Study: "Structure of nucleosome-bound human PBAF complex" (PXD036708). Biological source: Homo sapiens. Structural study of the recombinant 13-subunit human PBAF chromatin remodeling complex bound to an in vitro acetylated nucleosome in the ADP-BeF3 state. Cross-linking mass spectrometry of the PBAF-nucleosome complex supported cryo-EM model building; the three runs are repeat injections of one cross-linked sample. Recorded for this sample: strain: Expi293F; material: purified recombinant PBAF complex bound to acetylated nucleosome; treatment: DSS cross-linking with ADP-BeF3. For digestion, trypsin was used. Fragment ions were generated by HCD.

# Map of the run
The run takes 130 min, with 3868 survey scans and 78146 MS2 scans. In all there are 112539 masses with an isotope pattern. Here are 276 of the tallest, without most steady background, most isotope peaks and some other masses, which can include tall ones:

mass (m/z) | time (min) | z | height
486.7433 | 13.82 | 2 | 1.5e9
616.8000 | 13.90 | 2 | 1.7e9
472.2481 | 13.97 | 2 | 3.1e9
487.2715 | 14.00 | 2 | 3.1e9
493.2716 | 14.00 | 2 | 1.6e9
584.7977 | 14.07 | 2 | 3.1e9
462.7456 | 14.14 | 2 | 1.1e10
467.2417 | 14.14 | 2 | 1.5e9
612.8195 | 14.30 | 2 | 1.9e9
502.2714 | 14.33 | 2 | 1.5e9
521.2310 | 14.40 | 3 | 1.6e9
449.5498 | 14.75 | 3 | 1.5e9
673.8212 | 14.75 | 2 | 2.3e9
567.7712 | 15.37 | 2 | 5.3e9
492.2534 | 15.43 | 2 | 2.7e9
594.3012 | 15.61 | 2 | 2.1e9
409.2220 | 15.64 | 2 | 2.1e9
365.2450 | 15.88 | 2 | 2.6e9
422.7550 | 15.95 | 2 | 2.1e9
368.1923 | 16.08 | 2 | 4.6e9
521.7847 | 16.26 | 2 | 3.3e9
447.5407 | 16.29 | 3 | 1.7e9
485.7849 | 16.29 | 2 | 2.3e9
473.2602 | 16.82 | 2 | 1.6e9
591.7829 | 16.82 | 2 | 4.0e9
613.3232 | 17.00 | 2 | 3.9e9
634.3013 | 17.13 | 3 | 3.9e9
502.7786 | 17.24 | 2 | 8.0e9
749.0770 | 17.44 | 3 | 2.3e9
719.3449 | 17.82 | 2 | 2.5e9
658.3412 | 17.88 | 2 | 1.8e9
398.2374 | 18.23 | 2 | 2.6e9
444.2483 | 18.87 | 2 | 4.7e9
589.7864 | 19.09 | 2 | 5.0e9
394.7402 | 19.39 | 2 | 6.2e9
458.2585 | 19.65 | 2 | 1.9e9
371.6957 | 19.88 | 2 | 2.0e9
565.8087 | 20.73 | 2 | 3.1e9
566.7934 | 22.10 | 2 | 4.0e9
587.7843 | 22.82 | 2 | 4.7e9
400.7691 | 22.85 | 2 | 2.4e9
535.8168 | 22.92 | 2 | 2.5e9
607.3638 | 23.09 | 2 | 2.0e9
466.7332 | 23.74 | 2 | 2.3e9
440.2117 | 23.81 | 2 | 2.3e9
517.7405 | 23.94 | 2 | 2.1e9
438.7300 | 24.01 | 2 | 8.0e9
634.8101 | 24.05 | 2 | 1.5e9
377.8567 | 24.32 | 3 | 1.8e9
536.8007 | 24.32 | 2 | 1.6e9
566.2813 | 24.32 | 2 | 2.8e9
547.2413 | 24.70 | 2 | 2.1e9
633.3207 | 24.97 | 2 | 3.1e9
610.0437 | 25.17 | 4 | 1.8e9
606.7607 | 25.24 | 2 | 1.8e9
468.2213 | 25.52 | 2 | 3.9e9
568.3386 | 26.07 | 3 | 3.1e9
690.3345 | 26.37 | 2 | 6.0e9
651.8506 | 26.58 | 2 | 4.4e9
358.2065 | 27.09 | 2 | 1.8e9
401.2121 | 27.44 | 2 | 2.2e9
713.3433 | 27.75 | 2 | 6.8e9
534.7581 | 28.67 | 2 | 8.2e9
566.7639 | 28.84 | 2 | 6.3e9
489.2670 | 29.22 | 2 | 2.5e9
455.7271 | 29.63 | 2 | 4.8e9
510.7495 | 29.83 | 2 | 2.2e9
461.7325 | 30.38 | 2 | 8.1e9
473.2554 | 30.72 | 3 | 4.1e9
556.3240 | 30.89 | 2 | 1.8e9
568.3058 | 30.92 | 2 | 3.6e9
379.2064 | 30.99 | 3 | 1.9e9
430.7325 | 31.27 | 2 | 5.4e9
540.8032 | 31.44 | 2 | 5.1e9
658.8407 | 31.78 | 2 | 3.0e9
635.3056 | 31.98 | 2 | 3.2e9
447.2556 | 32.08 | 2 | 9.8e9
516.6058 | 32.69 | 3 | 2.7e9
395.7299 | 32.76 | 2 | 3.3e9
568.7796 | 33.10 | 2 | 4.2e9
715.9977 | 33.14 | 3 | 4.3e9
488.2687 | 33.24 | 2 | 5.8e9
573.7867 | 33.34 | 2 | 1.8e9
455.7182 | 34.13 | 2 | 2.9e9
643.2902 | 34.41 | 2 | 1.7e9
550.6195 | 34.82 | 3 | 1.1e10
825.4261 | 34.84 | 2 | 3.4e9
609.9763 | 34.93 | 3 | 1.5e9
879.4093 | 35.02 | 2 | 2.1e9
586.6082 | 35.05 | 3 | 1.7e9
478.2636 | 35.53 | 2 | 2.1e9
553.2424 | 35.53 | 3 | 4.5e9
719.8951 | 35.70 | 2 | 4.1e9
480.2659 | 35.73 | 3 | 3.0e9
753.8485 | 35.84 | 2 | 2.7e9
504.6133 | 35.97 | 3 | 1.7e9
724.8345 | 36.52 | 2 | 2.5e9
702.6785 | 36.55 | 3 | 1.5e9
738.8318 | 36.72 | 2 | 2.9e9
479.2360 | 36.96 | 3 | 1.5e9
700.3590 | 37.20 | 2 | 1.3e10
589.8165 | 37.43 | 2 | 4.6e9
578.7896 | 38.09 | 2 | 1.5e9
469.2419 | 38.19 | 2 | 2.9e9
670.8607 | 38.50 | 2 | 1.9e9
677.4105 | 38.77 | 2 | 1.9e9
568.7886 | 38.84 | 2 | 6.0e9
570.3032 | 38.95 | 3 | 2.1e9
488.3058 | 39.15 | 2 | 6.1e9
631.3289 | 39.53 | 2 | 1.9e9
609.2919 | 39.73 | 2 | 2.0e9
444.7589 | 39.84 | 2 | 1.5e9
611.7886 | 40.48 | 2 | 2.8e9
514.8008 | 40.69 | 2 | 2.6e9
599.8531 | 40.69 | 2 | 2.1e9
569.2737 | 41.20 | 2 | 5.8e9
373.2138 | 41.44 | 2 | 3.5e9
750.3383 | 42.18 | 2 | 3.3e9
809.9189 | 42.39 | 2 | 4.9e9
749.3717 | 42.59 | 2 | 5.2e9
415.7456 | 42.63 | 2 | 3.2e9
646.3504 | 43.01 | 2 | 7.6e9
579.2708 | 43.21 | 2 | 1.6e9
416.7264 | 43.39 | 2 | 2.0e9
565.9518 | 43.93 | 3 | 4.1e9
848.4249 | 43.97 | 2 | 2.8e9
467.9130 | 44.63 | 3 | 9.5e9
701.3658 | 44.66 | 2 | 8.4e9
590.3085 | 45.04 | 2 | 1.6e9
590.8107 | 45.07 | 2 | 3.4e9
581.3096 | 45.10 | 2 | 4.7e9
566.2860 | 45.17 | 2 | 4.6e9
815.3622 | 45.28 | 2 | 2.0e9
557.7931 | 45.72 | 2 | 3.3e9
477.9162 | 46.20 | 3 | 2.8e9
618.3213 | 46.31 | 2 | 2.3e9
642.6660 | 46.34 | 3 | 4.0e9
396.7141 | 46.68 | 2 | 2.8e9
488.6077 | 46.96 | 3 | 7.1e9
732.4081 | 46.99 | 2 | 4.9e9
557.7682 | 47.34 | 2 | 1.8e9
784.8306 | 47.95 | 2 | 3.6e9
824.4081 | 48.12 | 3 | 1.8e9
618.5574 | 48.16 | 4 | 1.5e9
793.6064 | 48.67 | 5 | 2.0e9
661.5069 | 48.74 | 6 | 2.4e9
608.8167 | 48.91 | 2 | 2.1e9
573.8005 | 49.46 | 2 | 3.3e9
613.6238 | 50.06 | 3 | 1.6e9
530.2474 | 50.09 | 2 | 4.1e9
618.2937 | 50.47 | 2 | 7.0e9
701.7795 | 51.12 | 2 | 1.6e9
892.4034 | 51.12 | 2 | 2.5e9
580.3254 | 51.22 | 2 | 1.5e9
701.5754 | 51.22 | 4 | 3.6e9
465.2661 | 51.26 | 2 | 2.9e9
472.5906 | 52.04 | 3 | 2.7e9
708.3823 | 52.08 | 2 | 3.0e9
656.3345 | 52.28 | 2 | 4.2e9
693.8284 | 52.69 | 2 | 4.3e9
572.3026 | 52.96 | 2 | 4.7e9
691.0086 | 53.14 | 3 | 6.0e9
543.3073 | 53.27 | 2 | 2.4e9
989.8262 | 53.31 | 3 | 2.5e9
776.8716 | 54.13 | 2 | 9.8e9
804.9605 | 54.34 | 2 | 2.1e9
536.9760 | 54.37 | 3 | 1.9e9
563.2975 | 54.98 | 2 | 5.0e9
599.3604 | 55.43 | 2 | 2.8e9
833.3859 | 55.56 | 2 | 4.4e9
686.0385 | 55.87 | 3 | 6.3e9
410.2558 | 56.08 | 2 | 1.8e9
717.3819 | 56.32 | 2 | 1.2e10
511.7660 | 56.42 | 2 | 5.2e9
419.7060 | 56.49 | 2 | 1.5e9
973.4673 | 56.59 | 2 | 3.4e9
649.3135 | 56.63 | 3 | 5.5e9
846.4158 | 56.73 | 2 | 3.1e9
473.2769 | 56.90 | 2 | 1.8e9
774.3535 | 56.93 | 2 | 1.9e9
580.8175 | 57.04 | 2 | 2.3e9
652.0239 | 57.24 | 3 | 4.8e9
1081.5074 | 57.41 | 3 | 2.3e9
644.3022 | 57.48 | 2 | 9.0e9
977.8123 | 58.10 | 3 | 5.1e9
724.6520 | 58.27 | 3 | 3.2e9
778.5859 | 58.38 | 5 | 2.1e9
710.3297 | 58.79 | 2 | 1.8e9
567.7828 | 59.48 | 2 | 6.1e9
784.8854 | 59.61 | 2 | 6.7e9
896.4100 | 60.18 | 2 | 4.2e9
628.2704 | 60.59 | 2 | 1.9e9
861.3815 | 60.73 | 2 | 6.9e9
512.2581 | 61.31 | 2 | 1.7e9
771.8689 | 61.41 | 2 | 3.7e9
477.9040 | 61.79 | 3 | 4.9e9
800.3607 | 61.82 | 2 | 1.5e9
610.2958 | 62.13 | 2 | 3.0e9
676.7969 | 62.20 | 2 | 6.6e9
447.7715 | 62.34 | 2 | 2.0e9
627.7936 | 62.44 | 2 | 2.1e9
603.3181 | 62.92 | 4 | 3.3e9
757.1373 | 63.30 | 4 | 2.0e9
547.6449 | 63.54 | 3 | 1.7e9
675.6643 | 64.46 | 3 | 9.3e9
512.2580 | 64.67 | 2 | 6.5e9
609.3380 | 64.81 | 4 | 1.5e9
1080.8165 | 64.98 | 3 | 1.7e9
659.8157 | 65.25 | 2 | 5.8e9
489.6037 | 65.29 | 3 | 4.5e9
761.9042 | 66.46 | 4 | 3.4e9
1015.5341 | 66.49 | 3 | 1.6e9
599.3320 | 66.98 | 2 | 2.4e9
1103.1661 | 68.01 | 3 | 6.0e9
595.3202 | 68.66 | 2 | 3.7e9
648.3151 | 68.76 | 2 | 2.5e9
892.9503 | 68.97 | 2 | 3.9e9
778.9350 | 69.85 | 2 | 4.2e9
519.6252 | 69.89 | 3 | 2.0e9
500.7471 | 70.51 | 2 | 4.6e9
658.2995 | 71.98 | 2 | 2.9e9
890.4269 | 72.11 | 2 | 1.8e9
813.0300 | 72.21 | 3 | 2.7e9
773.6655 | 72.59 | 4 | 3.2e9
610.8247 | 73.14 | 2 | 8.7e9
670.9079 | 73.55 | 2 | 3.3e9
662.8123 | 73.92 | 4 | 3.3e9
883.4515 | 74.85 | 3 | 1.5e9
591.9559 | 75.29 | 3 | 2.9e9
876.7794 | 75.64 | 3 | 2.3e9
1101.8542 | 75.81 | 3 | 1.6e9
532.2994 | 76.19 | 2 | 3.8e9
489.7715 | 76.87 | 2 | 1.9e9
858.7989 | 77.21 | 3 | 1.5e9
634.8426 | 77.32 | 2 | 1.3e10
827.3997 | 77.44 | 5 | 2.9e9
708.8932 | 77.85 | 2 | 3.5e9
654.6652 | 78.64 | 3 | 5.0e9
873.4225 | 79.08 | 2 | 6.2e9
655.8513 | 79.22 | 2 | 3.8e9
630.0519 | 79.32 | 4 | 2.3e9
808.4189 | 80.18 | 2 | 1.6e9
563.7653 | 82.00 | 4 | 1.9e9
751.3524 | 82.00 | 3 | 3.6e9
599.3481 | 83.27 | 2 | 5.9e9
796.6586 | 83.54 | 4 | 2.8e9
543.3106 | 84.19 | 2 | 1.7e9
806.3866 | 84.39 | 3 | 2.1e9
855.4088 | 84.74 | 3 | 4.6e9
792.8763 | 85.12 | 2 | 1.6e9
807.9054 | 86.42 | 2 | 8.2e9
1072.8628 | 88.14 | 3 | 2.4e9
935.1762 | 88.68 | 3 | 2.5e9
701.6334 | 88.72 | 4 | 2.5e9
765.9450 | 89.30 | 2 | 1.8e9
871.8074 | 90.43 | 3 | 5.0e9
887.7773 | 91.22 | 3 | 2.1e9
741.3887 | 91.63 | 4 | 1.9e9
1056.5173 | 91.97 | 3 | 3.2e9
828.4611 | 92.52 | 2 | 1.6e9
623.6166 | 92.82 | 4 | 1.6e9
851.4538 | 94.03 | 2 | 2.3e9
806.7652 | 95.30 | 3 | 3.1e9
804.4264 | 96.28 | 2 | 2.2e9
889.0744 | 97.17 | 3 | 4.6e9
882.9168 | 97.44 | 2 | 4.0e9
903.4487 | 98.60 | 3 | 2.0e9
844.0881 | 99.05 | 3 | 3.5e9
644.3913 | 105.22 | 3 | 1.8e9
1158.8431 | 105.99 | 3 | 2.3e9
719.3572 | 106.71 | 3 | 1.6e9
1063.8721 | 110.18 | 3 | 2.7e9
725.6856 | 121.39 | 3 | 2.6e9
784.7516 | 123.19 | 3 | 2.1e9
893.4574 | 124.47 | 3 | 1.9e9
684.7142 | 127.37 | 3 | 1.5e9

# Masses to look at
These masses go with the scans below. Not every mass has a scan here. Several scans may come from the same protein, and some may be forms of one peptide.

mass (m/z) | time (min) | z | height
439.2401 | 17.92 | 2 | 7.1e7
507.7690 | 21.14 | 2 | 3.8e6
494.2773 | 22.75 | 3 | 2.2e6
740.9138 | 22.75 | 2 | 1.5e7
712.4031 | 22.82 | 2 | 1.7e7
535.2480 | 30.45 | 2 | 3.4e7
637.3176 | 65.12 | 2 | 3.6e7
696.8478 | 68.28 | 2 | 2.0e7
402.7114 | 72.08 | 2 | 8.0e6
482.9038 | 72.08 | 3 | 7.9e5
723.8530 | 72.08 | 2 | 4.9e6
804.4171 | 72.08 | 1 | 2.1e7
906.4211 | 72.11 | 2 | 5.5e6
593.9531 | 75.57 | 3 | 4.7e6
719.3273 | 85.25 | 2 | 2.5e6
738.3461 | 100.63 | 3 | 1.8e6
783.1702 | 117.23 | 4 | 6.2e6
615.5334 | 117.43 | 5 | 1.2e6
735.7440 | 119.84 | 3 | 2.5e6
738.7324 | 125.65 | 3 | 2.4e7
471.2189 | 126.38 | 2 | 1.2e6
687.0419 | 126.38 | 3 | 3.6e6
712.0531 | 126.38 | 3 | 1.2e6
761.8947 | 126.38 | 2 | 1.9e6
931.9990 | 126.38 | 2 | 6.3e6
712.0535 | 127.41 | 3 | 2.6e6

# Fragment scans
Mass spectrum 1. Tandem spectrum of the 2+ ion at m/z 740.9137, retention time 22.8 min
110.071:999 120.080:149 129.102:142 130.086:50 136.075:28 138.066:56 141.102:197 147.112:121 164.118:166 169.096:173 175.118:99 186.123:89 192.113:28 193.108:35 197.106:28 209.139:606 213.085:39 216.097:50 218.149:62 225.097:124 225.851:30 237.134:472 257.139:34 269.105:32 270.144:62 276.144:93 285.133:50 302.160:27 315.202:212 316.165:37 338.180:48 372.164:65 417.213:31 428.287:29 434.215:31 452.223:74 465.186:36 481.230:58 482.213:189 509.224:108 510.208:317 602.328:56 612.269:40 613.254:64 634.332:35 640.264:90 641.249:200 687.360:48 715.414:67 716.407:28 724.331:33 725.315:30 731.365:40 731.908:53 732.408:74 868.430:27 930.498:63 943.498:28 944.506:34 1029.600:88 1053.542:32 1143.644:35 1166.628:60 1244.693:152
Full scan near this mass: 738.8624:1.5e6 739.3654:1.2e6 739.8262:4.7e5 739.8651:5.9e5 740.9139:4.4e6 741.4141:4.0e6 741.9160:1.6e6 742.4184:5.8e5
Proposed peptide: HVTNPAFTK[Carbamidomethyl]LPAK
Estimated probability: 0.90
Assignments: immonium H 110.071 | a2 209.139 | b2 237.134 | y3 315.202 | PA-CO internal 141.102 | PA internal 169.096 | y11 1244.693 | immonium F 120.080 | y1-H2O 129.102 | y1 147.112 | y9 1029.600 | b4 452.223 | precursor-NH3 2+ 732.408 | PAFTK[Carbamidomethyl]L internal 715.414 | y2 218.149 | b10 1166.628 | PAFTK[Carbamidomethyl] internal 602.328 | precursor-H2O 2+ 731.908 | y1-NH3 130.086 | TN internal 216.097 | b3 338.180 | PAF internal 316.165 | y10 1143.644 | b9 1053.542 | b4-H2O 434.215 | PAFT internal 417.213 | y4 428.287 | b8 868.430

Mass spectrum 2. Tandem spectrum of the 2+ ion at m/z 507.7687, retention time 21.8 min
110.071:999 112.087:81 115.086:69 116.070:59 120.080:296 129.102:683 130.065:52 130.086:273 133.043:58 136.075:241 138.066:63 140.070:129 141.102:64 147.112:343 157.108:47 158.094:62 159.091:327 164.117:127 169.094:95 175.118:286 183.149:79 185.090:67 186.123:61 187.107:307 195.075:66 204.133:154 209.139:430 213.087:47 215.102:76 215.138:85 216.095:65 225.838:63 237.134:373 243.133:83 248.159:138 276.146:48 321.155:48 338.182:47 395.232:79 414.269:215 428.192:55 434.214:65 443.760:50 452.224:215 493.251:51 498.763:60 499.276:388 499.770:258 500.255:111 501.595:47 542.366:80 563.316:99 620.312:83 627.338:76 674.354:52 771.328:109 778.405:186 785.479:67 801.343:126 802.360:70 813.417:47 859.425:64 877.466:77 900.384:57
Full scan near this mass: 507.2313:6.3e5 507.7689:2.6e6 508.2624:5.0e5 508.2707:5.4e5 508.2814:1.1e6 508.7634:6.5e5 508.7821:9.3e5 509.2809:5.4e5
Against scan 1, the neutral mass is about 466.29 Da lighter. The peaks in common include that scan's b2, b3, b4 and y1. Shifted by that mass: scan 1's y9 to 563.316 (y5 here), y11 to 778.405 (y7 here).
Proposed peptide: HVTNPAFTK
Estimated probability: 0.99
Assignments: immonium H 110.071 | y1-H2O 129.102 | a2 209.139 | b2 237.134 | y1 147.112 | immonium F 120.080 | y1-NH3 130.086 | b4 452.224 | y7 778.405 | y2 248.159 | y5 563.316 | b6 620.312 | y3 395.232 | y8 877.466 | b4-H2O 434.214 | precursor-H2O 2+ 498.763 | b3 338.182

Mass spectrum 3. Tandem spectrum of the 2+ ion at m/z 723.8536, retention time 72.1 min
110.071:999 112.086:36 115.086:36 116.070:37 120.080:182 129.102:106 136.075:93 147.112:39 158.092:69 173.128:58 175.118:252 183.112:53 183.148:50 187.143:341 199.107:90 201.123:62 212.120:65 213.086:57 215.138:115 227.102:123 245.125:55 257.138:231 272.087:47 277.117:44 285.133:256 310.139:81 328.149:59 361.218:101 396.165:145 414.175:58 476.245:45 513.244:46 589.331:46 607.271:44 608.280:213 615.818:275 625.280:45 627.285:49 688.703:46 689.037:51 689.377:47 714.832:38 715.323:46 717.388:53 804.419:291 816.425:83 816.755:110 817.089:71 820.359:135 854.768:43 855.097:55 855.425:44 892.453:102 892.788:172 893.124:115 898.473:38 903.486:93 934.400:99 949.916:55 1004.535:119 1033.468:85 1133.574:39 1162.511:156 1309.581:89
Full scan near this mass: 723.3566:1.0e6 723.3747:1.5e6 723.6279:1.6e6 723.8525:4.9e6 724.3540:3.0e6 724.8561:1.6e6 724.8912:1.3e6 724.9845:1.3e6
Proposed peptide: ESPETVSQLDSVR
Estimated probability: 0.99
Assignments: y7 804.419 | y11 2+ 615.818 | y1 175.118 | y9 1004.535 | y3 361.218 | y8 903.486 | PET-H2O internal 310.139 | y1-NH3 158.092 | PET internal 328.149 | y6 717.388 | y5 589.331 | y4 476.245 | b6-H2O 625.280 | y10 1133.574 | immonium R-NH3 112.086

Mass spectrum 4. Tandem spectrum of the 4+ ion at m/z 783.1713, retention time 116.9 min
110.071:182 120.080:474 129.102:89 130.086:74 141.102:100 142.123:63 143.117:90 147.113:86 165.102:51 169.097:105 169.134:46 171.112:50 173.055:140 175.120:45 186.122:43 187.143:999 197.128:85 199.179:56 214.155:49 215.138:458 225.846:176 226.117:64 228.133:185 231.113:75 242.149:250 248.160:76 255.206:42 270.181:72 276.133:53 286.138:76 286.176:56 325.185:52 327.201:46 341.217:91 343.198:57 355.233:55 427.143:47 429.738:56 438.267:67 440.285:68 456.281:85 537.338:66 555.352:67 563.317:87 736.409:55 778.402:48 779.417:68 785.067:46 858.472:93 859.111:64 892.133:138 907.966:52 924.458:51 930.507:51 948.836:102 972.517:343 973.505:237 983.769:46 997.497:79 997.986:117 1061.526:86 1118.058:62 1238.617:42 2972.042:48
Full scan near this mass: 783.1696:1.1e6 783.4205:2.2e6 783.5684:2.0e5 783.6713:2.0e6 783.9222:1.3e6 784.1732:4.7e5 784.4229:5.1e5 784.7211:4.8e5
Proposed peptide: TLAGLVVQLLQFQEDAFGKH[Carbamidomethyl]VTNPAFTK
Estimated probability: 0.15
Next best: TLAGLVVQLLQFQEDAFGK[Carbamidomethyl]HVTNPAFTK (prob. 0.15)
Assignments for the first candidate: a2 187.143 | immonium F 120.080 | b2 215.138 | y26 3+ 972.517 | QL internal 242.149 | VQ internal 228.133 | immonium H 110.071 | y23 3+ 892.133 | PA internal 169.097 | y25 3+ 948.836 | PA-CO internal 141.102 | VQL internal 341.217 | GL-CO internal 143.117 | y1-H2O 129.102 | y5 563.317 | y18 2+ 1061.526 | y1 147.113 | b2-H2O 197.128 | b5 456.281 | y17 2+ 997.497 | y2 248.160 | y1-NH3 130.086 | GLV internal 270.181 | LVVQ internal 440.285 | b6 555.352 | b5-H2O 438.267 | b6-H2O 537.338 | y22 3+ 859.111 | y19 2+ 1118.058 | b4 343.198 | b3 286.176 | QLL internal 355.233 | QF internal 276.133 | b4-H2O 325.185 | GL internal 171.112 | QL-CO internal 214.155 | y7 778.402 | VVQ internal 327.201 | GK internal 186.122 | y21 2+ 1238.617

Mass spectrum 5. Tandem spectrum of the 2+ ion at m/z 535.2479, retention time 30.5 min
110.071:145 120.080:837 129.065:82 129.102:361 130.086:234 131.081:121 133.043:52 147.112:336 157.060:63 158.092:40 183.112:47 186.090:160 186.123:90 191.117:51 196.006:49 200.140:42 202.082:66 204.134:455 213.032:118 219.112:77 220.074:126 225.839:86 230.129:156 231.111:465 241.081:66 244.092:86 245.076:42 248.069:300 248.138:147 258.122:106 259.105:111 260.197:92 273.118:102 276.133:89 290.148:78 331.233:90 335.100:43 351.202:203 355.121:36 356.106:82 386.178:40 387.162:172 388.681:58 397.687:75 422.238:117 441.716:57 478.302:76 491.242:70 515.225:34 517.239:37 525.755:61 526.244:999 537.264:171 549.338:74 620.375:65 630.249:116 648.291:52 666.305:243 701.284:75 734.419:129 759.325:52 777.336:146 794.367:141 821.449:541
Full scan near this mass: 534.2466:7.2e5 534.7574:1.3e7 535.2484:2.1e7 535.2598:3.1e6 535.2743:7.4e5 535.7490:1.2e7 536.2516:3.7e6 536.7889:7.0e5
Proposed peptide: QFQEDAFGK
Estimated probability: 0.99
Assignments: precursor-H2O 2+ 526.244 | immonium F 120.080 | y2 204.134 | y1-H2O 129.102 | y1 147.112 | y6 666.305 | y1-NH3 130.086 | y3 351.202 | b3-NH3 387.162 | y5 537.264 | a2 248.138 | y7-NH3 777.336 | y7 794.367 | y4 422.238 | b5-H2O 630.249 | b2-NH3 259.105 | b2-H2O 258.122 | y2-H2O 186.123 | b2 276.133 | AF internal 219.112 | y7 2+ 397.687 | b6-H2O 701.284 | y7-H2O 2+ 388.681 | y6-H2O 648.291 | AF-CO internal 191.117 | ED internal 245.076 | b3-H2O 386.178 | b4-H2O 515.225

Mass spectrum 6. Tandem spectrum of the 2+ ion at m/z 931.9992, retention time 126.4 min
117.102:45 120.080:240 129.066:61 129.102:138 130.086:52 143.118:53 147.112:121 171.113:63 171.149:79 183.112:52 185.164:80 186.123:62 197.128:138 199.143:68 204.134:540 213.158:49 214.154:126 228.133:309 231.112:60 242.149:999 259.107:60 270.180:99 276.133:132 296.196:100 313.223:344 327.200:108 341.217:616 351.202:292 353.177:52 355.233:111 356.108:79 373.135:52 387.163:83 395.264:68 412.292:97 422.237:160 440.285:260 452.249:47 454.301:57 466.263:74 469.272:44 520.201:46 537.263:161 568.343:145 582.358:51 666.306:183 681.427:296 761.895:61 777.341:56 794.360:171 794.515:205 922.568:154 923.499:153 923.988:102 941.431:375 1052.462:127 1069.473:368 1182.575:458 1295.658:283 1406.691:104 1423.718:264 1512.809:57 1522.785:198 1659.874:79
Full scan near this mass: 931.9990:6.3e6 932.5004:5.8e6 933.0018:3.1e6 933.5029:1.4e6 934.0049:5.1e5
Relative to scan 5, the neutral mass is about 793.50 Da heavier. The peaks in common include scan 5's y1, y2, y3, y4, y5, y6 and y7.
Proposed peptide: AGLVVQLLQFQEDAFGK
Estimated probability: 0.99
Assignments: b3 242.149 | b4 341.217 | y2 204.134 | y10 1182.575 | y8 941.431 | a4 313.223 | VQ internal 228.133 | b7 681.427 | y3 351.202 | y11 1295.658 | y12 1423.718 | b5 440.285 | immonium F 120.080 | b8 794.515 | y13 1522.785 | y6 666.306 | y7 794.360 | y5 537.263 | y4 422.237 | b9 922.568 | b6 568.343 | y1-H2O 129.102 | QF internal 276.133 | y9-NH3 1052.462 | a3 214.154 | y1 147.112 | QLL internal 355.233 | VVQ internal 327.200 | y12-NH3 1406.691 | GLV internal 270.180 | a5 412.292 | LV-CO internal 185.164 | b15 1659.874 | VV-CO internal 171.149 | VV internal 199.143 | GL internal 171.113 | y2-H2O 186.123 | b2 129.066 | y13 2+ 761.895 | VQLL internal 454.301 | b14 1512.809 | y7-NH3 777.341 | GL-CO internal 143.118 | QED internal 373.135 | y1-NH3 130.086 | LV internal 213.158 | FQED internal 520.201

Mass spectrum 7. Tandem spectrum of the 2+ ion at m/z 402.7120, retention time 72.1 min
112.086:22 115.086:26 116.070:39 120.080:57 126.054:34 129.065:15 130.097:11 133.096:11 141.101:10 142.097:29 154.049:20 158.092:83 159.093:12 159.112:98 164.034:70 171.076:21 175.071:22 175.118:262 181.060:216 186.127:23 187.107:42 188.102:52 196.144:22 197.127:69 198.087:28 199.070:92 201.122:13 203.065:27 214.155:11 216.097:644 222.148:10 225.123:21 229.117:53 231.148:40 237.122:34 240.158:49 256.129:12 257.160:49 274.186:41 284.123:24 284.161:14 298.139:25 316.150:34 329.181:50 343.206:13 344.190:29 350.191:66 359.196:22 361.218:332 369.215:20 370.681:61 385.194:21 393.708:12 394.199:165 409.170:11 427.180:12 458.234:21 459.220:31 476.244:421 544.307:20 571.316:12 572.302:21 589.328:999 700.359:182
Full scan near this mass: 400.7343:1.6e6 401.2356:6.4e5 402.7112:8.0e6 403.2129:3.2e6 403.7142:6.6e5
Against scan 3, this peptide measures about 642.28 Da lighter. The two peak together, so the shorter may have broken off the longer in the ion source. Shared peaks include scan 3's y1, y3, y4 and y5.
Proposed peptide: SQLDSVR
Estimated probability: 0.99
Assignments: y5 589.328 | b2 216.097 | y4 476.244 | y3 361.218 | y1 175.118 | y6-NH3 700.359 | precursor-NH3 2+ 394.199 | SV-CO internal 159.112 | b2-NH3 199.070 | y1-NH3 158.092 | y6-H2O 2+ 350.191 | LD internal 229.117 | a2 188.102 | b3 329.181 | y2-NH3 257.160 | SV internal 187.107 | y2 274.186 | LDS internal 316.150 | y4-NH3 459.220 | y3-NH3 344.190 | b2-H2O 198.087 | DS internal 203.065 | LDS-H2O internal 298.139 | y6 2+ 359.196 | DS-CO internal 175.071 | immonium R-NH3 112.086 | y4-H2O 458.234 | y5-NH3 572.302 | LD-CO internal 201.122 | y3-H2O 343.206 | y5-H2O 571.316 | b4-NH3 427.180 | y1-NH3 M+1 159.093 | precursor-H2O 2+ 393.708

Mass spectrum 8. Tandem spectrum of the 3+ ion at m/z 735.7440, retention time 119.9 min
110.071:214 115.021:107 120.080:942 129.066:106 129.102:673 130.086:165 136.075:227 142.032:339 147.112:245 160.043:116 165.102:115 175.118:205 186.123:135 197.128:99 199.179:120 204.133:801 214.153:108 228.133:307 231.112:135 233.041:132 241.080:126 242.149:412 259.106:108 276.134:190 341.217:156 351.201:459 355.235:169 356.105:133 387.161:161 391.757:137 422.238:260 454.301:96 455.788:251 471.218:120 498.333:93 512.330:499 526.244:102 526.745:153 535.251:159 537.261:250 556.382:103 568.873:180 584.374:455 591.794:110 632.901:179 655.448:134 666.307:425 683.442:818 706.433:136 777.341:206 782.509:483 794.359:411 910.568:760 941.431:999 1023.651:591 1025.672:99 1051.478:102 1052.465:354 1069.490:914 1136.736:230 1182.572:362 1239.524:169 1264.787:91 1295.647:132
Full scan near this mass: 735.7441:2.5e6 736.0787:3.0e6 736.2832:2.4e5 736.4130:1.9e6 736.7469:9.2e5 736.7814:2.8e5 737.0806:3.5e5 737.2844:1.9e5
Compared with scan 6, this peptide measures about 342.23 Da heavier. Recurring here: that scan's y3, y4, y5, y6, y7, y8, y10 and y11. Shifted by that mass: scan 6's b3 to 584.374 (b6 here), b4 to 683.442 (b7 here), b5 to 782.509 (b8 here), b6 to 910.568 (b9 here), b7 to 1023.651 (b10 here).
Proposed peptide: KTLAGLVVQLLQFQEDAFGK
Estimated probability: 0.99
Assignments: y8 941.431 | immonium F 120.080 | y9 1069.490 | b7 683.442 | y2 204.133 | b9 910.568 | y1-H2O 129.102 | b10 1023.651 | b10 2+ 512.330 | b8 782.509 | y3 351.201 | b6 584.374 | y6 666.307 | QL internal 242.149 | y7 794.359 | y10 1182.572 | y9-NH3 1052.465 | VQ internal 228.133 | y4 422.238 | b9 2+ 455.788 | y5 537.261 | y1 147.112 | b11 1136.736 | y7-NH3 777.341 | QF internal 276.134 | b11 2+ 568.873 | b12 2+ 632.901 | QLL internal 355.235 | y1-NH3 130.086 | y9 2+ 535.251 | VQL internal 341.217 | b8 2+ 391.757 | b13 2+ 706.433 | y2-H2O 186.123 | a7 655.448 | y11 1295.647 | y8 2+ 471.218 | y10 2+ 591.794 | QL-CO internal 214.153 | AG internal 129.066 | a6 556.382 | y9-H2O 1051.478 | y9-H2O 2+ 526.244 | VQLL internal 454.301 | b12 1264.787

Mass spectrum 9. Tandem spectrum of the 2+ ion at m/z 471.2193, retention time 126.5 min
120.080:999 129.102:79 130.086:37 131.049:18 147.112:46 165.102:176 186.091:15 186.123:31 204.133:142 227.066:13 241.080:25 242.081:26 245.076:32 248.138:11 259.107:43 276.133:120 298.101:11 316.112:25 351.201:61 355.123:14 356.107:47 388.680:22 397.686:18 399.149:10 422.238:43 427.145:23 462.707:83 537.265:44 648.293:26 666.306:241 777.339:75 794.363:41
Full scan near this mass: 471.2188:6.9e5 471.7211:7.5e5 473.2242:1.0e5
Relative to scan 5, this peptide measures about 128.06 Da lighter. The peaks in common include that scan's y1, y2, y3, y4, y5, y6, y7 and y7 2+.
Proposed peptide: FQEDAFGK
Estimated probability: 0.99
Assignments: immonium F 120.080 | y6 666.306 | y2 204.133 | b2 276.133 | precursor-NH3 2+ 462.707 | y1-H2O 129.102 | y7-NH3 777.339 | y3 351.201 | y1 147.112 | y5 537.265 | y4 422.238 | b2-NH3 259.107 | y7 794.363 | y1-NH3 130.086 | ED internal 245.076 | y2-H2O 186.123 | y6-H2O 648.293 | EDA internal 316.112 | y7-H2O 2+ 388.680 | y7 2+ 397.686 | ED-H2O internal 227.066 | EDA-H2O internal 298.101 | a2 248.138

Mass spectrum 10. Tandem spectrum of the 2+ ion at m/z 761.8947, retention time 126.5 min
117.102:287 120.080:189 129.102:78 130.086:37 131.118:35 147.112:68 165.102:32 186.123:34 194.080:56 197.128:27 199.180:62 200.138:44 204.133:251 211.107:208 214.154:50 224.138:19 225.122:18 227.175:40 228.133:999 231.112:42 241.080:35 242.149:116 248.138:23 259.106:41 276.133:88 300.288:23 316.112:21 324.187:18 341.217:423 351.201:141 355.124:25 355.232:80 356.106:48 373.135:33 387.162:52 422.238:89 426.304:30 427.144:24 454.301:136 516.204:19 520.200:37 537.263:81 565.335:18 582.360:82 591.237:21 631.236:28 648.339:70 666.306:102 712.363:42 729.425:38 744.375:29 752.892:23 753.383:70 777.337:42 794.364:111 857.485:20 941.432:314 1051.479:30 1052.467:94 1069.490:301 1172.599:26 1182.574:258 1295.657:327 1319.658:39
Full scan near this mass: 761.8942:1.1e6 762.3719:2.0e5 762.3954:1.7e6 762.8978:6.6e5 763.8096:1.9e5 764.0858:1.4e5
Relative to scan 6, the neutral mass is about 340.21 Da lighter. The two peak together, so the shorter may have broken off the longer in the ion source. Recurring here: that scan's y3, y4, y5, y6, y7, y8, y10 and y11. Moved by the same mass: that scan's b6 to 228.133 (b2 here), b7 to 341.217 (b3 here), b8 to 454.301 (b4 here), b9 to 582.360 (b5 here), b14 to 1172.599 (b10 here).
Proposed peptide: VQLLQFQEDAFGK
Estimated probability: 0.99
Assignments: b2 228.133 | b3 341.217 | y11 1295.657 | y8 941.432 | y9 1069.490 | y10 1182.574 | y2 204.133 | b2-NH3 211.107 | immonium F 120.080 | y3 351.201 | b4 454.301 | QL internal 242.149 | y7 794.364 | y6 666.306 | y9-NH3 1052.467 | y4 422.238 | QF internal 276.133 | b5 582.360 | y5 537.263 | QLL internal 355.232 | y1-H2O 129.102 | precursor-NH3 2+ 753.383 | y11 2+ 648.339 | y1 147.112 | LL-CO internal 199.180 | QL-CO internal 214.154 | a2 200.138 | y7-NH3 777.337 | y12 2+ 712.363 | LL internal 227.175 | b11 1319.658 | b6 729.425 | y1-NH3 130.086 | FQED internal 520.200 | y2-H2O 186.123 | QED internal 373.135 | a4 426.304 | y9-H2O 1051.479 | b10 1172.599 | QED-H2O internal 355.124 | precursor-H2O 2+ 752.892 | QF-CO internal 248.138 | EDA internal 316.112 | b7 857.485 | b5-NH3 565.335 | b3-NH3 324.187

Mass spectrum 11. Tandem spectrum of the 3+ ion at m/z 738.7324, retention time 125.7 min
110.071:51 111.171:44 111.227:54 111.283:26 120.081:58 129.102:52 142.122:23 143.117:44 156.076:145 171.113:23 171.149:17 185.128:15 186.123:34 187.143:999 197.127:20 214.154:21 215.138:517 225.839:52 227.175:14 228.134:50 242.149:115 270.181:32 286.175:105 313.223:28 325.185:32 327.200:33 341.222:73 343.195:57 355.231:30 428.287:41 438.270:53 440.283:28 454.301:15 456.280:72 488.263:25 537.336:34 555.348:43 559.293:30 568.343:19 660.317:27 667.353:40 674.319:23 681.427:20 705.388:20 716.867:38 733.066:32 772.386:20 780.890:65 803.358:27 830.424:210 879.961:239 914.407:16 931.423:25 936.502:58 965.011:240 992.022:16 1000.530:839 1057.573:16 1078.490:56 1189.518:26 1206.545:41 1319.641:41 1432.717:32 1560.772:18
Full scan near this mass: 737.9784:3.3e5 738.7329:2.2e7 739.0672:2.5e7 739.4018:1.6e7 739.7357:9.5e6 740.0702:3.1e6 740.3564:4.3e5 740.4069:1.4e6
Proposed peptide: TLAGLVVQLLQFQEDAFGKH
Estimated probability: 0.99
Assignments: a2 187.143 | y18 2+ 1000.530 | b2 215.138 | y17 2+ 965.011 | y15 2+ 879.961 | y14 2+ 830.424 | y1 156.076 | QL internal 242.149 | b3 286.175 | b5 456.280 | y13 2+ 780.890 | immonium F 120.081 | y16 2+ 936.502 | b4 343.195 | y9 1078.490 | b5-H2O 438.270 | immonium H 110.071 | VQ internal 228.134 | GL-CO internal 143.117 | b6 555.348 | y11 1319.641 | y10 1206.545 | a5 428.287 | y18 3+ 667.353 | y12 2+ 716.867 | b6-H2O 537.336 | GK internal 186.123 | VVQ internal 327.200 | GLV internal 270.181 | y12 1432.717 | b4-H2O 325.185 | QLL internal 355.231 | y5 559.293 | LVVQ internal 440.283 | y7 803.358 | y11 2+ 660.317 | y10-NH3 1189.518 | y4 488.263 | y8 931.423 | y6 674.319 | GL internal 171.113 | QL-CO internal 214.154 | b2-H2O 197.127 | y13 1560.772 | y18-NH3 2+ 992.022 | VQLL internal 454.301 | LA internal 185.128 | LL internal 227.175

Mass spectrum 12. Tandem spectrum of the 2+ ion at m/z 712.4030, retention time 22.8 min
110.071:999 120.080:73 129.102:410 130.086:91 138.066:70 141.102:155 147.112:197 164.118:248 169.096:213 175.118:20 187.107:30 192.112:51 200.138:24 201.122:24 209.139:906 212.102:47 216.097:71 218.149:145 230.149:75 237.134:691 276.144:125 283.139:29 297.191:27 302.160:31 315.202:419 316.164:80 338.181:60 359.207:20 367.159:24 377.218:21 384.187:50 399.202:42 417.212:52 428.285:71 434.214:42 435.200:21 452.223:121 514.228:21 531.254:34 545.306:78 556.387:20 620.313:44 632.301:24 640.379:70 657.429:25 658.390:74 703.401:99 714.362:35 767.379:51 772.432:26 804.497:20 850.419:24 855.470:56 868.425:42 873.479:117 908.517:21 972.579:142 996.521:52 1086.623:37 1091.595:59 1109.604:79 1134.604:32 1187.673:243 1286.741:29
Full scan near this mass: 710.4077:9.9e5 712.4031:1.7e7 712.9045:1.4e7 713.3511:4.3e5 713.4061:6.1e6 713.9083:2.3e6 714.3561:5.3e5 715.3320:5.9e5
Relative to scan 1, the neutral mass is about 57.02 Da lighter. Recurring here: that scan's b2, b3, b4, b8, y1, y2, y3 and y4. Moved by the same mass: scan 1's b9 to 996.521, b10 to 1109.604, y9 to 972.579, y10 to 1086.623, y11 to 1187.673.
Proposed peptide: HVTNPAFTKLPAK
Estimated probability: 0.99
Assignments: immonium H 110.071 | a2 209.139 | b2 237.134 | y3 315.202 | y1-H2O 129.102 | y11 1187.673 | PA internal 169.096 | y1 147.112 | PA-CO internal 141.102 | y2 218.149 | y9 972.579 | b4 452.223 | precursor-H2O 2+ 703.401 | y1-NH3 130.086 | PAF internal 316.164 | b10 1109.604 | PAFTK internal 545.306 | TK internal 230.149 | PAFTKL internal 658.390 | immonium F 120.080 | y4 428.285 | TN internal 216.097 | b3 338.181 | b10-H2O 1091.595 | PAFT internal 417.212 | b9 996.521 | b7 767.379 | TNPA internal 384.187 | NP internal 212.102 | b6 620.313 | b4-H2O 434.214 | b8 868.425 | y10 1086.623 | NPA internal 283.139 | y12 1286.741 | y3-H2O 297.191 | y6 657.429 | y2-NH3 201.122 | b8-H2O 850.419 | y2-H2O 200.138 | b4-NH3 435.200 | FTK internal 377.218 | y7 804.497 | FTK-H2O internal 359.207

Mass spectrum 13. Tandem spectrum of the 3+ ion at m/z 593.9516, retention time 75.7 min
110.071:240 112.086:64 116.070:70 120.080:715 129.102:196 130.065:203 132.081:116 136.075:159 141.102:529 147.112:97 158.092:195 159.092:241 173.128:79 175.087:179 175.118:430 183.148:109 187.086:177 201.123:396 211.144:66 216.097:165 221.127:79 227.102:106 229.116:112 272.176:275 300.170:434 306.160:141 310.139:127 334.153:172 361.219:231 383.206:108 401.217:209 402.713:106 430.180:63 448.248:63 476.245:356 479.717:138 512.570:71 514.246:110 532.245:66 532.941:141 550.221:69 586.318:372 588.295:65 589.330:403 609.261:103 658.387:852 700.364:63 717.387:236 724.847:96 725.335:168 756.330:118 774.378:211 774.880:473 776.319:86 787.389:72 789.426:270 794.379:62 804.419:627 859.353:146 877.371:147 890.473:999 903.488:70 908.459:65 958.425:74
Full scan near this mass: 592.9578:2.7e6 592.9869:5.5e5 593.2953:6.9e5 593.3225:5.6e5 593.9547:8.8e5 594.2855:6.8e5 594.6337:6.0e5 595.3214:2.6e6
Against scan 3, this peptide measures about 333.14 Da heavier. Recurring here: that scan's y1, y3, y4, y5, y6, y7 and y8.
Proposed peptide: FWESPETVSQLDSVR
Estimated probability: 0.99
Assignments: immonium F 120.080 | y7 804.419 | y1 175.118 | y5 589.330 | y4 476.245 | immonium W 159.092 | y6 717.387 | y3 361.219 | y1-NH3 158.092 | b2 334.153 | b7 877.371 | b7-H2O 859.353 | a2 306.160 | PETVS internal 514.246 | y7 2+ 402.713 | b6 776.319 | b8-H2O 958.425 | y7-NH3 787.389 | y8 903.488 | immonium R-NH3 112.086 | y6-NH3 700.364

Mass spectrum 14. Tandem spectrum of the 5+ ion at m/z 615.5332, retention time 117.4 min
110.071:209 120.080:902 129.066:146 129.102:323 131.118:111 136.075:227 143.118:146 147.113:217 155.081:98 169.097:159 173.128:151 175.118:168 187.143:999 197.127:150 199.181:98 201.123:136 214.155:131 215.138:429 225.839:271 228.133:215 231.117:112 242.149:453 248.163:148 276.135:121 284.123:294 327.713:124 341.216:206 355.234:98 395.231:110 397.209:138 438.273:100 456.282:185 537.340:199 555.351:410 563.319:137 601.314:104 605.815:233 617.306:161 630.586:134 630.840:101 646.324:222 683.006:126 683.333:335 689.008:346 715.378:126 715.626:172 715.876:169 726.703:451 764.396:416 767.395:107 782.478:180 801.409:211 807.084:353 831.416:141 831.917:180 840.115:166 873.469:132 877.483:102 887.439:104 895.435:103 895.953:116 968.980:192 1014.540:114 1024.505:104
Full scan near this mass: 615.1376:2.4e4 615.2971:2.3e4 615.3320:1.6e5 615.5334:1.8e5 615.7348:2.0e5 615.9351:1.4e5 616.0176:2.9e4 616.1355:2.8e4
Proposed peptide: TLAGLVVQLLQFQEDAFGKHVTNPAFTK at M+1
Estimated probability: 0.98
Assignments: a2 187.143 | immonium F 120.080 | QL internal 242.149 | y19 3+ 726.703 | b2 215.138 | y20 3+ 764.396 | b6 555.351 | y21 3+ 807.084 | y18 3+ 689.008 | y1-H2O 129.102 | y17 3+ 646.324 | y1 147.113 | VQ internal 228.133 | immonium H 110.071 | VQL internal 341.216 | b6-H2O 537.340 | y17 2+ 968.980 | b5 456.282 | b8 782.478 | y15 2+ M+1 831.917 | y22 3+ 840.115 | PA internal 169.097 | VT-CO internal 173.128 | b2-H2O 197.127 | y2 248.163 | AG internal 129.066 | y15 2+ 831.416 | y5 563.319 | VT internal 201.123 | QL-CO internal 214.155 | QF internal 276.135 | y9 1014.540 | y3 395.231 | y18-NH3 2+ 1024.505 | y16 2+ 895.435 | y8 877.483 | b5-H2O 438.273 | QLL internal 355.234

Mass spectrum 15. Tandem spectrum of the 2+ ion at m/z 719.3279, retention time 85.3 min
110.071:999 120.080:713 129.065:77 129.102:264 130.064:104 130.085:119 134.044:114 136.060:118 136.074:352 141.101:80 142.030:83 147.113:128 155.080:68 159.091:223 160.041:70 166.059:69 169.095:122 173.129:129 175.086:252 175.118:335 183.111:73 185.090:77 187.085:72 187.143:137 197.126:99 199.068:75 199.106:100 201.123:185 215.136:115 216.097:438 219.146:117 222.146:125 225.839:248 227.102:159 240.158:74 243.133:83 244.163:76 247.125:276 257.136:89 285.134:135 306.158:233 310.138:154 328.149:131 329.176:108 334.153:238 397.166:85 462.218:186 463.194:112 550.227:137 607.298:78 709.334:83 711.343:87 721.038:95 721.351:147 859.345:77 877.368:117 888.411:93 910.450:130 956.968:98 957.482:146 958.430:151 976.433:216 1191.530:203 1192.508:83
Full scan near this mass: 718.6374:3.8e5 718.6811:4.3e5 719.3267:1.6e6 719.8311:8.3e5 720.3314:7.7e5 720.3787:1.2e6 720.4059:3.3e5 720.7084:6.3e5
Relative to scan 13, the neutral mass is about 342.19 Da lighter. Shared peaks include scan 13's b2 and b7. Shifted by that mass: scan 13's y7 to 462.218 (y4 here).
Proposed peptide: FWESPETVSQLD
Estimated probability: 0.99
Assignments: immonium F 120.080 | y2 247.125 | b2 334.153 | a2 306.158 | immonium W 159.091 | b8 976.433 | b10 1191.530 | y4 462.218 | PET-H2O internal 310.138 | b8-H2O 958.430 | b4 550.227 | PET internal 328.149 | b7 877.368 | y1 134.044 | b3 463.194

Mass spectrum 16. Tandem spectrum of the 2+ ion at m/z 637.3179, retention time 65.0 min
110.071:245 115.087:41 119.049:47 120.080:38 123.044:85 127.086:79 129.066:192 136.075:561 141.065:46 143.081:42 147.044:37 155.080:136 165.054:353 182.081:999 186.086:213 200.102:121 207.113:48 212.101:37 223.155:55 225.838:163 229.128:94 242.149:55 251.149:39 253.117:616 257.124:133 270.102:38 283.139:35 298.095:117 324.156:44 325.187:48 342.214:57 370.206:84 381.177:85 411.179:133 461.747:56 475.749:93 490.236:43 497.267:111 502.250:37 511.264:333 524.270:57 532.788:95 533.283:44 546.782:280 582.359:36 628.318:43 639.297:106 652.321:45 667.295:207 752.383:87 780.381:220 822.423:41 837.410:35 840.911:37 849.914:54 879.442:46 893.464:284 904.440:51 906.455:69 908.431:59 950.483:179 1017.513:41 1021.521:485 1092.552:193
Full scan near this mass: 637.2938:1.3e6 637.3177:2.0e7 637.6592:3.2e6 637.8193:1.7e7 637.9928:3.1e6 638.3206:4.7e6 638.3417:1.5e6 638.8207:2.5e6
Proposed peptide: AGGALC[Carbamidomethyl]HILGAAY
Estimated probability: 0.99
Assignments: y1 182.081 | y2 253.117 | immonium Y 136.075 | b11 1021.521 | b11 2+ 511.264 | b9 893.464 | b12 2+ 546.782 | immonium H 110.071 | b8 780.381 | b3 186.086 | b7 667.295 | b12 1092.552 | b2 129.066 | b10 950.483 | b4 257.124 | LC[Carbamidomethyl]H internal 411.179 | GAA internal 200.102 | C[Carbamidomethyl]H internal 298.095 | a7 639.297 | a4 229.128 | b10 2+ 475.749 | a8 752.383 | y4 381.177 | b5 370.206 | a5 342.214 | HI-CO internal 223.155 | GAL internal 242.149 | y8 904.440 | y3 324.156 | precursor-H2O 2+ 628.318 | AA internal 143.081 | y9 1017.513 | AA-CO internal 115.087 | HI internal 251.149 | C[Carbamidomethyl]H-CO internal 270.102

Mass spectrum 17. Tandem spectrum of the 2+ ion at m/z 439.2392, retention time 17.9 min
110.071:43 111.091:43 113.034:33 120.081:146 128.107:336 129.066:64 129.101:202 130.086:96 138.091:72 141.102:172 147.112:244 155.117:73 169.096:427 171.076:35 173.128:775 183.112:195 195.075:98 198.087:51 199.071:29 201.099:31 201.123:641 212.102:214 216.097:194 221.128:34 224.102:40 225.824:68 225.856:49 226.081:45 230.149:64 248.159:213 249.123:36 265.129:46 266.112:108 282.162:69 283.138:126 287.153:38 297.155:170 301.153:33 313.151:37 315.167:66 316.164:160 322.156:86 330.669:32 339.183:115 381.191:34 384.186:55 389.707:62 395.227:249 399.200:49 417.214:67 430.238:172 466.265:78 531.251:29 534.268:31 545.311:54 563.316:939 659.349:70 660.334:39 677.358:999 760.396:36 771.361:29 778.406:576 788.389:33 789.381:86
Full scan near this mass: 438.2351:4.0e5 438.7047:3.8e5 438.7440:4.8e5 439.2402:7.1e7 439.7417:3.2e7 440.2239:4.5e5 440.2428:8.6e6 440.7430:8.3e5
Compared with scan 2, this peptide measures about 137.06 Da lighter. Recurring here: scan 2's y1, y2, y3, y5 and y7. Shifted by that mass: that scan's b3 to 201.123 (b2 here), b4 to 315.167 (b3 here).
Proposed peptide: VTNPAFTK
Estimated probability: 0.99
Assignments: y6 677.358 | y5 563.316 | a2 173.128 | b2 201.123 | y7 778.406 | PA internal 169.096 | y3 395.227 | y1 147.112 | NP internal 212.102 | y2 248.159 | y1-H2O 129.101 | b2-H2O 183.112 | TN internal 216.097 | PA-CO internal 141.102 | precursor-H2O 2+ 430.238 | b3-H2O 297.155 | PAF internal 316.164 | immonium F 120.081 | NPA internal 283.138 | y6 2+ 339.183 | y1-NH3 130.086 | y4 466.265 | y6-H2O 659.349 | y5 2+ 282.162 | PAFT internal 417.214 | b3 315.167 | y2-H2O 230.149 | y7 2+ 389.707 | TNPA internal 384.186 | y5-H2O 545.311 | TN-H2O internal 198.087 | y6-NH3 660.334 | TNP internal 313.151 | y7-H2O 760.396 | FT internal 249.123 | y7-NH3 2+ 381.191 | FT-CO internal 221.128 | y6-NH3 2+ 330.669

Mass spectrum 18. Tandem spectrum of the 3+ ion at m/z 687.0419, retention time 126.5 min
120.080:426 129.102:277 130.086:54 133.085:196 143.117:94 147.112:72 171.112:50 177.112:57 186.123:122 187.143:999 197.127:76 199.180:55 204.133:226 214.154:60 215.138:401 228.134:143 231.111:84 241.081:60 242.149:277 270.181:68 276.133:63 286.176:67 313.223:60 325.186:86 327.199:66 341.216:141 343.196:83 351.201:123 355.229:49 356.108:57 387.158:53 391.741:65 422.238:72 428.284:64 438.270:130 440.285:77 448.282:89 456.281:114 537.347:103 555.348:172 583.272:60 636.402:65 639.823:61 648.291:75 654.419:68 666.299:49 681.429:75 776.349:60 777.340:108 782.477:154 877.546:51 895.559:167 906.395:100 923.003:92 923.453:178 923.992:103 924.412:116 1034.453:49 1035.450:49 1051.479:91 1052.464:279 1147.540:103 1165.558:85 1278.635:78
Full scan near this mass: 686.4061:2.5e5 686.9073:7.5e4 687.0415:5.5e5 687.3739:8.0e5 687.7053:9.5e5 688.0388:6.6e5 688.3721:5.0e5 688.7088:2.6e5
Proposed peptide: TLAGLVVQLLQFQED[Dehydrated]AFGK
Estimated probability: 0.50
Next best: TLAGLVVQLLQFQE[Dehydrated]DAFGK (prob. 0.20)
Assignments for the first candidate: a2 187.143 | immonium F 120.080 | b2 215.138 | QL internal 242.149 | y1-H2O 129.102 | y2 204.133 | b6 555.348 | b9 895.559 | b8 782.477 | VQ internal 228.134 | VQL internal 341.216 | b5-H2O 438.270 | y3 351.201 | y2-H2O 186.123 | b5 456.281 | y10-NH3 1147.540 | y8-NH3 906.395 | GL-CO internal 143.117 | y17 2+ 923.003 | y9 1051.479 | b4-H2O 325.186 | b4 343.196 | LVVQ internal 440.285 | b2-H2O 197.127 | y6 648.291 | y1 147.112 | y4 422.238 | b7 654.419 | GLV internal 270.181 | b3 286.176 | VVQ internal 327.199 | b7-H2O 636.402 | a5 428.284 | QF internal 276.133 | QL-CO internal 214.154 | y7 776.349 | y1-NH3 130.086 | b9-H2O 877.546 | GL internal 171.112 | y9-NH3 M+1 1035.450 | y9-NH3 1034.453

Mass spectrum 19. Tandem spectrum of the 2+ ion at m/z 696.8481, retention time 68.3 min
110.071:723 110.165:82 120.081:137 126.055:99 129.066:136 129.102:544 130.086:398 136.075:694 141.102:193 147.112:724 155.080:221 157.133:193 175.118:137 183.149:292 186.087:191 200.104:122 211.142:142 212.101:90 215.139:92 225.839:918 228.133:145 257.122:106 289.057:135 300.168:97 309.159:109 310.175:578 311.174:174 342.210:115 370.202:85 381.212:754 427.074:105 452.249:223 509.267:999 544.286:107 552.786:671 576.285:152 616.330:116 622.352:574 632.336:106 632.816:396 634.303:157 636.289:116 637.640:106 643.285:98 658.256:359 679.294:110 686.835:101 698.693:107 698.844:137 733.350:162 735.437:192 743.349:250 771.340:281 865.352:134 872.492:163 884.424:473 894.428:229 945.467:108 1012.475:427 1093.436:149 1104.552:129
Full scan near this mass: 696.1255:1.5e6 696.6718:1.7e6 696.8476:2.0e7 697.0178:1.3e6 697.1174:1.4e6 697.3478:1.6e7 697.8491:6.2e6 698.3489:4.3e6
Against scan 16, the neutral mass is about 119.06 Da heavier. Shared peaks include that scan's b2, b3, b4 and b5.
Proposed peptide: AGGALC[Trioxidation]HILGAAYK
Estimated probability: 0.90
Assignments: y5 509.267 | y3 381.212 | y1 147.112 | immonium H 110.071 | immonium Y 136.075 | y2 310.175 | y6 622.352 | y1-H2O 129.102 | b9 884.424 | b11 1012.475 | y1-NH3 130.086 | y12 2+ 632.816 | b7 658.256 | b8 771.340 | a8 743.349 | y4 452.249 | y7 735.437 | b3 186.087 | y8 872.492 | b2 129.066 | C[Trioxidation]H internal 289.057 | GAA internal 200.104 | a5 342.210 | b4 257.122 | b5 370.202

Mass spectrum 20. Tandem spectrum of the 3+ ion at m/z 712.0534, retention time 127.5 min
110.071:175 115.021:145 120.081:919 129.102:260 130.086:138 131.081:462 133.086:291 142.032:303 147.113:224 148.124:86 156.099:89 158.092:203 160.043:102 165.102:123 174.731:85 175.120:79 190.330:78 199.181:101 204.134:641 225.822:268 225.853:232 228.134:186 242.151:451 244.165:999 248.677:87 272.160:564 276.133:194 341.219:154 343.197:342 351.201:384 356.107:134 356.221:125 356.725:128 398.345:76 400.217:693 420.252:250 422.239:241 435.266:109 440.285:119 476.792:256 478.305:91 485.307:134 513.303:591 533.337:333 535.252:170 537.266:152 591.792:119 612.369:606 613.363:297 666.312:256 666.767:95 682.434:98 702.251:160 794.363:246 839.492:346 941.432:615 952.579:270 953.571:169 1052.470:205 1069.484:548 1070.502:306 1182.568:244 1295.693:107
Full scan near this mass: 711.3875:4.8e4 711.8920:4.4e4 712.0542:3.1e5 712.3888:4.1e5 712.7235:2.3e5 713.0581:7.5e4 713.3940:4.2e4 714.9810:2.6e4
Against scan 8, this peptide measures about 71.07 Da lighter. Shared peaks include scan 8's y5, y6, y7, y8, y9, y9 2+, y10 and y10 2+. Shifted by that mass: that scan's b6 to 513.303 (b5 here), b7 to 612.369 (b6 here), b9 to 839.492 (b8 here), b10 to 952.579 (b9 here).
Proposed peptide: [Carbamidomethyl]-TLAGLVVQLLQFQEDAFGK
Estimated probability: 0.50
Assignments: a2 244.165 | immonium F 120.081 | b4 400.217 | y2 204.134 | y8 941.432 | b6 612.369 | b5 513.303 | b2 272.160 | y9 1069.484 | a1 131.081 | QL internal 242.151 | y3 351.201 | b8 839.492 | b3 343.197 | b9 952.579 | y1-H2O 129.102 | y6 666.312 | y7 794.363 | y10 1182.568 | y4 422.239 | y1 147.113 | y9-NH3 1052.470 | QF internal 276.133 | VQ internal 228.134 | y9 2+ 535.252 | VQL internal 341.219 | y5 537.266 | y1-NH3 130.086 | a5 485.307 | LVVQ internal 440.285 | y10 2+ 591.792

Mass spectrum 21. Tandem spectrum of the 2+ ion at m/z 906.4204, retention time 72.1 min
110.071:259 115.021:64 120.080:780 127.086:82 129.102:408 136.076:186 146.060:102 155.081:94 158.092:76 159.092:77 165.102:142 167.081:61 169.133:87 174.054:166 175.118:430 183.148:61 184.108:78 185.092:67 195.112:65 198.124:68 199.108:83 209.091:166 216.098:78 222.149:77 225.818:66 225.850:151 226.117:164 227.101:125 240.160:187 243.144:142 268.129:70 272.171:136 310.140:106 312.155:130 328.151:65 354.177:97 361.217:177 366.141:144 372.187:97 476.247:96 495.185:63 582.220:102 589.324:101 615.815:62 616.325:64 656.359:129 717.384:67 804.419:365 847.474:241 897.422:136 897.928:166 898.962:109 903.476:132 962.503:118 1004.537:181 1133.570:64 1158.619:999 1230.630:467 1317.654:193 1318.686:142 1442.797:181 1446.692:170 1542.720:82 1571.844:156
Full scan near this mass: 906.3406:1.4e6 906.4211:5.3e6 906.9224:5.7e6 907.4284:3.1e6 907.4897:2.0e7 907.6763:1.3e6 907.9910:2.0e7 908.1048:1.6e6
Compared with scan 13, this peptide measures about 31.99 Da heavier. The peaks in common include scan 13's y1, y3, y4, y5, y6, y7 and y8. Moved by the same mass: that scan's b2 to 366.141.
Proposed peptide: FW[Dioxidation]ESPETVSQLDSVR
Estimated probability: 0.90
Assignments: immonium F 120.080 | y11 1230.630 | y1 175.118 | y7 804.419 | y12 1317.654 | y9 1004.537 | y3 361.217 | y13 1446.692 | precursor-H2O 2+ M+1 897.928 | b2 366.141 | precursor-H2O 2+ 897.422 | y8 903.476 | PET-H2O internal 310.140 | b4 582.220 | y5 589.324 | y4 476.247 | immonium W 159.092 | y1-NH3 158.092 | y6 717.384 | PET internal 328.151 | y10 1133.570 | b3 495.185 | y11 2+ 615.815

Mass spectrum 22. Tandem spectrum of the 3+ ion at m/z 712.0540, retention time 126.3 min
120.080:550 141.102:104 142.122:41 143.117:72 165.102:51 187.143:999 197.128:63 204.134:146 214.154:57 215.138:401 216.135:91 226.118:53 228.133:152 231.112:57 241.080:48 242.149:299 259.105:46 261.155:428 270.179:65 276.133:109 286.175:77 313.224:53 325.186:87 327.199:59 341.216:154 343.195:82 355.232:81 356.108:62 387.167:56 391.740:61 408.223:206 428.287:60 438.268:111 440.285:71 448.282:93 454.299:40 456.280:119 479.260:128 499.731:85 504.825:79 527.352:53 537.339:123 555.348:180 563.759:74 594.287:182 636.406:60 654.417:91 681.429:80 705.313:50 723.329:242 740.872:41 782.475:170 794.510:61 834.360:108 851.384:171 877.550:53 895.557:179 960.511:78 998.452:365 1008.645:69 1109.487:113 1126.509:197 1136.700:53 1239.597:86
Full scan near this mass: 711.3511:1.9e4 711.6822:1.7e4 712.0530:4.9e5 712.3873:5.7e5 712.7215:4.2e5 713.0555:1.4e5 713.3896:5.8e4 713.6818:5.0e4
Proposed peptide: unidentified

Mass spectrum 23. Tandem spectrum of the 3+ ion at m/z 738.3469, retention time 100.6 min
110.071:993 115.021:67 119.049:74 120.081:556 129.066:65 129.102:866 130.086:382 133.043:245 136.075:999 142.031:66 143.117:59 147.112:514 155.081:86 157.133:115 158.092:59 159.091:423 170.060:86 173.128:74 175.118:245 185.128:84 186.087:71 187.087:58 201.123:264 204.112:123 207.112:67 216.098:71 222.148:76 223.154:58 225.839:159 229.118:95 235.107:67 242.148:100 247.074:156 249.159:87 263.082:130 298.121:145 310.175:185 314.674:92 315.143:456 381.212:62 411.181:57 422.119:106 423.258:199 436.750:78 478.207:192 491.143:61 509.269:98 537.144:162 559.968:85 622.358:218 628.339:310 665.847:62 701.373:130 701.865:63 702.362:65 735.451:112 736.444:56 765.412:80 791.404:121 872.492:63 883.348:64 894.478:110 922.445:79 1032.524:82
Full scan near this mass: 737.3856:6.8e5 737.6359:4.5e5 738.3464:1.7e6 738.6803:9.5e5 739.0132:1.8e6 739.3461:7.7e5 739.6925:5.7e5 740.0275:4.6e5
Against scan 19, the neutral mass is about 820.34 Da heavier. Shared peaks include scan 19's y1, y2, y3, y5, y6 and y8.
Proposed peptide: C[Pyro-carbamidomethyl]FMDFKAGGALC[Carbamidomethyl]HILGAAYK
Estimated probability: 0.70
Assignments: immonium Y 136.075 | immonium H 110.071 | y1-H2O 129.102 | immonium F 120.081 | y1 147.112 | y1-NH3 130.086 | immonium C(cam) 133.043 | y6 622.358 | y2 310.175 | b4 537.144 | MD internal 247.074 | a2 263.082 | y14 2+ 701.373 | AL-CO internal 157.133 | b3 422.119 | GAL internal 242.148 | y5 509.269 | AL internal 185.128 | y9 1032.524 | y15 2+ 765.412 | y8 2+ 436.750 | AGG internal 186.087 | AY-CO internal 207.112 | AY internal 235.107 | AG internal 129.066 | b7 883.348 | y8 872.492 | y3 381.212 | y13 2+ 665.847 | LC[Carbamidomethyl]H internal 411.181

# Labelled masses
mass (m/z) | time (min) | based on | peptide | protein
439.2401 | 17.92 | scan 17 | VTNPAFTK | SMARCC1
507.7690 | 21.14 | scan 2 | HVTNPAFTK | SMARCC1
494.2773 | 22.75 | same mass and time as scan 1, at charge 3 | HVTNPAFTK[Carbamidomethyl]LPAK | SMARCC1
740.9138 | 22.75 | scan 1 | HVTNPAFTK[Carbamidomethyl]LPAK | SMARCC1
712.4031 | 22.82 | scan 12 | HVTNPAFTKLPAK | SMARCC1
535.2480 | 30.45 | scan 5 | QFQEDAFGK | SMARCC1
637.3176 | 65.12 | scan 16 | AGGALC[Carbamidomethyl]HILGAAY | SMARCC1
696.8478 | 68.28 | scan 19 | AGGALC[Trioxidation]HILGAAYK | SMARCC1
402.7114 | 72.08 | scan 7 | SQLDSVR | SMARCC1
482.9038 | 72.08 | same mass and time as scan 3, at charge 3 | ESPETVSQLDSVR | SMARCC1
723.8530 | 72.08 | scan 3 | ESPETVSQLDSVR | SMARCC1
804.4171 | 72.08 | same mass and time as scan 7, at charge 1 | SQLDSVR | SMARCC1
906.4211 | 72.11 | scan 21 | FW[Dioxidation]ESPETVSQLDSVR | SMARCC1
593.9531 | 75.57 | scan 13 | FWESPETVSQLDSVR | SMARCC1
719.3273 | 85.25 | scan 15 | FWESPETVSQLD | SMARCC1
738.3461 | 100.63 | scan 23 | C[Pyro-carbamidomethyl]FMDFKAGGALC[Carbamidomethyl]HILGAAYK (uncertain) | SMARCC1, if the peptide is right
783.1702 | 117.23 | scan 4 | TLAGLVVQLLQFQEDAFGKH[Carbamidomethyl]VTNPAFTK (only a guess) | SMARCC1, if the peptide is right
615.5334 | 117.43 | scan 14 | TLAGLVVQLLQFQEDAFGKHVTNPAFTK at M+1 | SMARCC1
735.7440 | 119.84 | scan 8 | KTLAGLVVQLLQFQEDAFGK | SMARCC1
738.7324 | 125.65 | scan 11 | TLAGLVVQLLQFQEDAFGKH | SMARCC1
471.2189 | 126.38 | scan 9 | FQEDAFGK | SMARCC1
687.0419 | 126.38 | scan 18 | TLAGLVVQLLQFQED[Dehydrated]AFGK (only a guess) | SMARCC1, if the peptide is right
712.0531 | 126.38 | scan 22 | no label | -
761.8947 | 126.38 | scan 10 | VQLLQFQEDAFGK | SMARCC1
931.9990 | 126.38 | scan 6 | AGLVVQLLQFQEDAFGK | SMARCC1
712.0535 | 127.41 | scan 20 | [Carbamidomethyl]-TLAGLVVQLLQFQEDAFGK (uncertain) | SMARCC1, if the peptide is right

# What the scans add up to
- Scans 1, 2, 3, 5, 6, 7, 8, 9, 10, 11, 12, 13, 14, 15, 16, 17, 19 and 21: 16 peptides of SWI/SNF complex subunit SMARCC1 (SMARCC1, Q92922). These scans cover residues 42-56, 75-107 and 114-127 of its 1105 residues. Scans 4, 18, 20 and 23 may belong here too.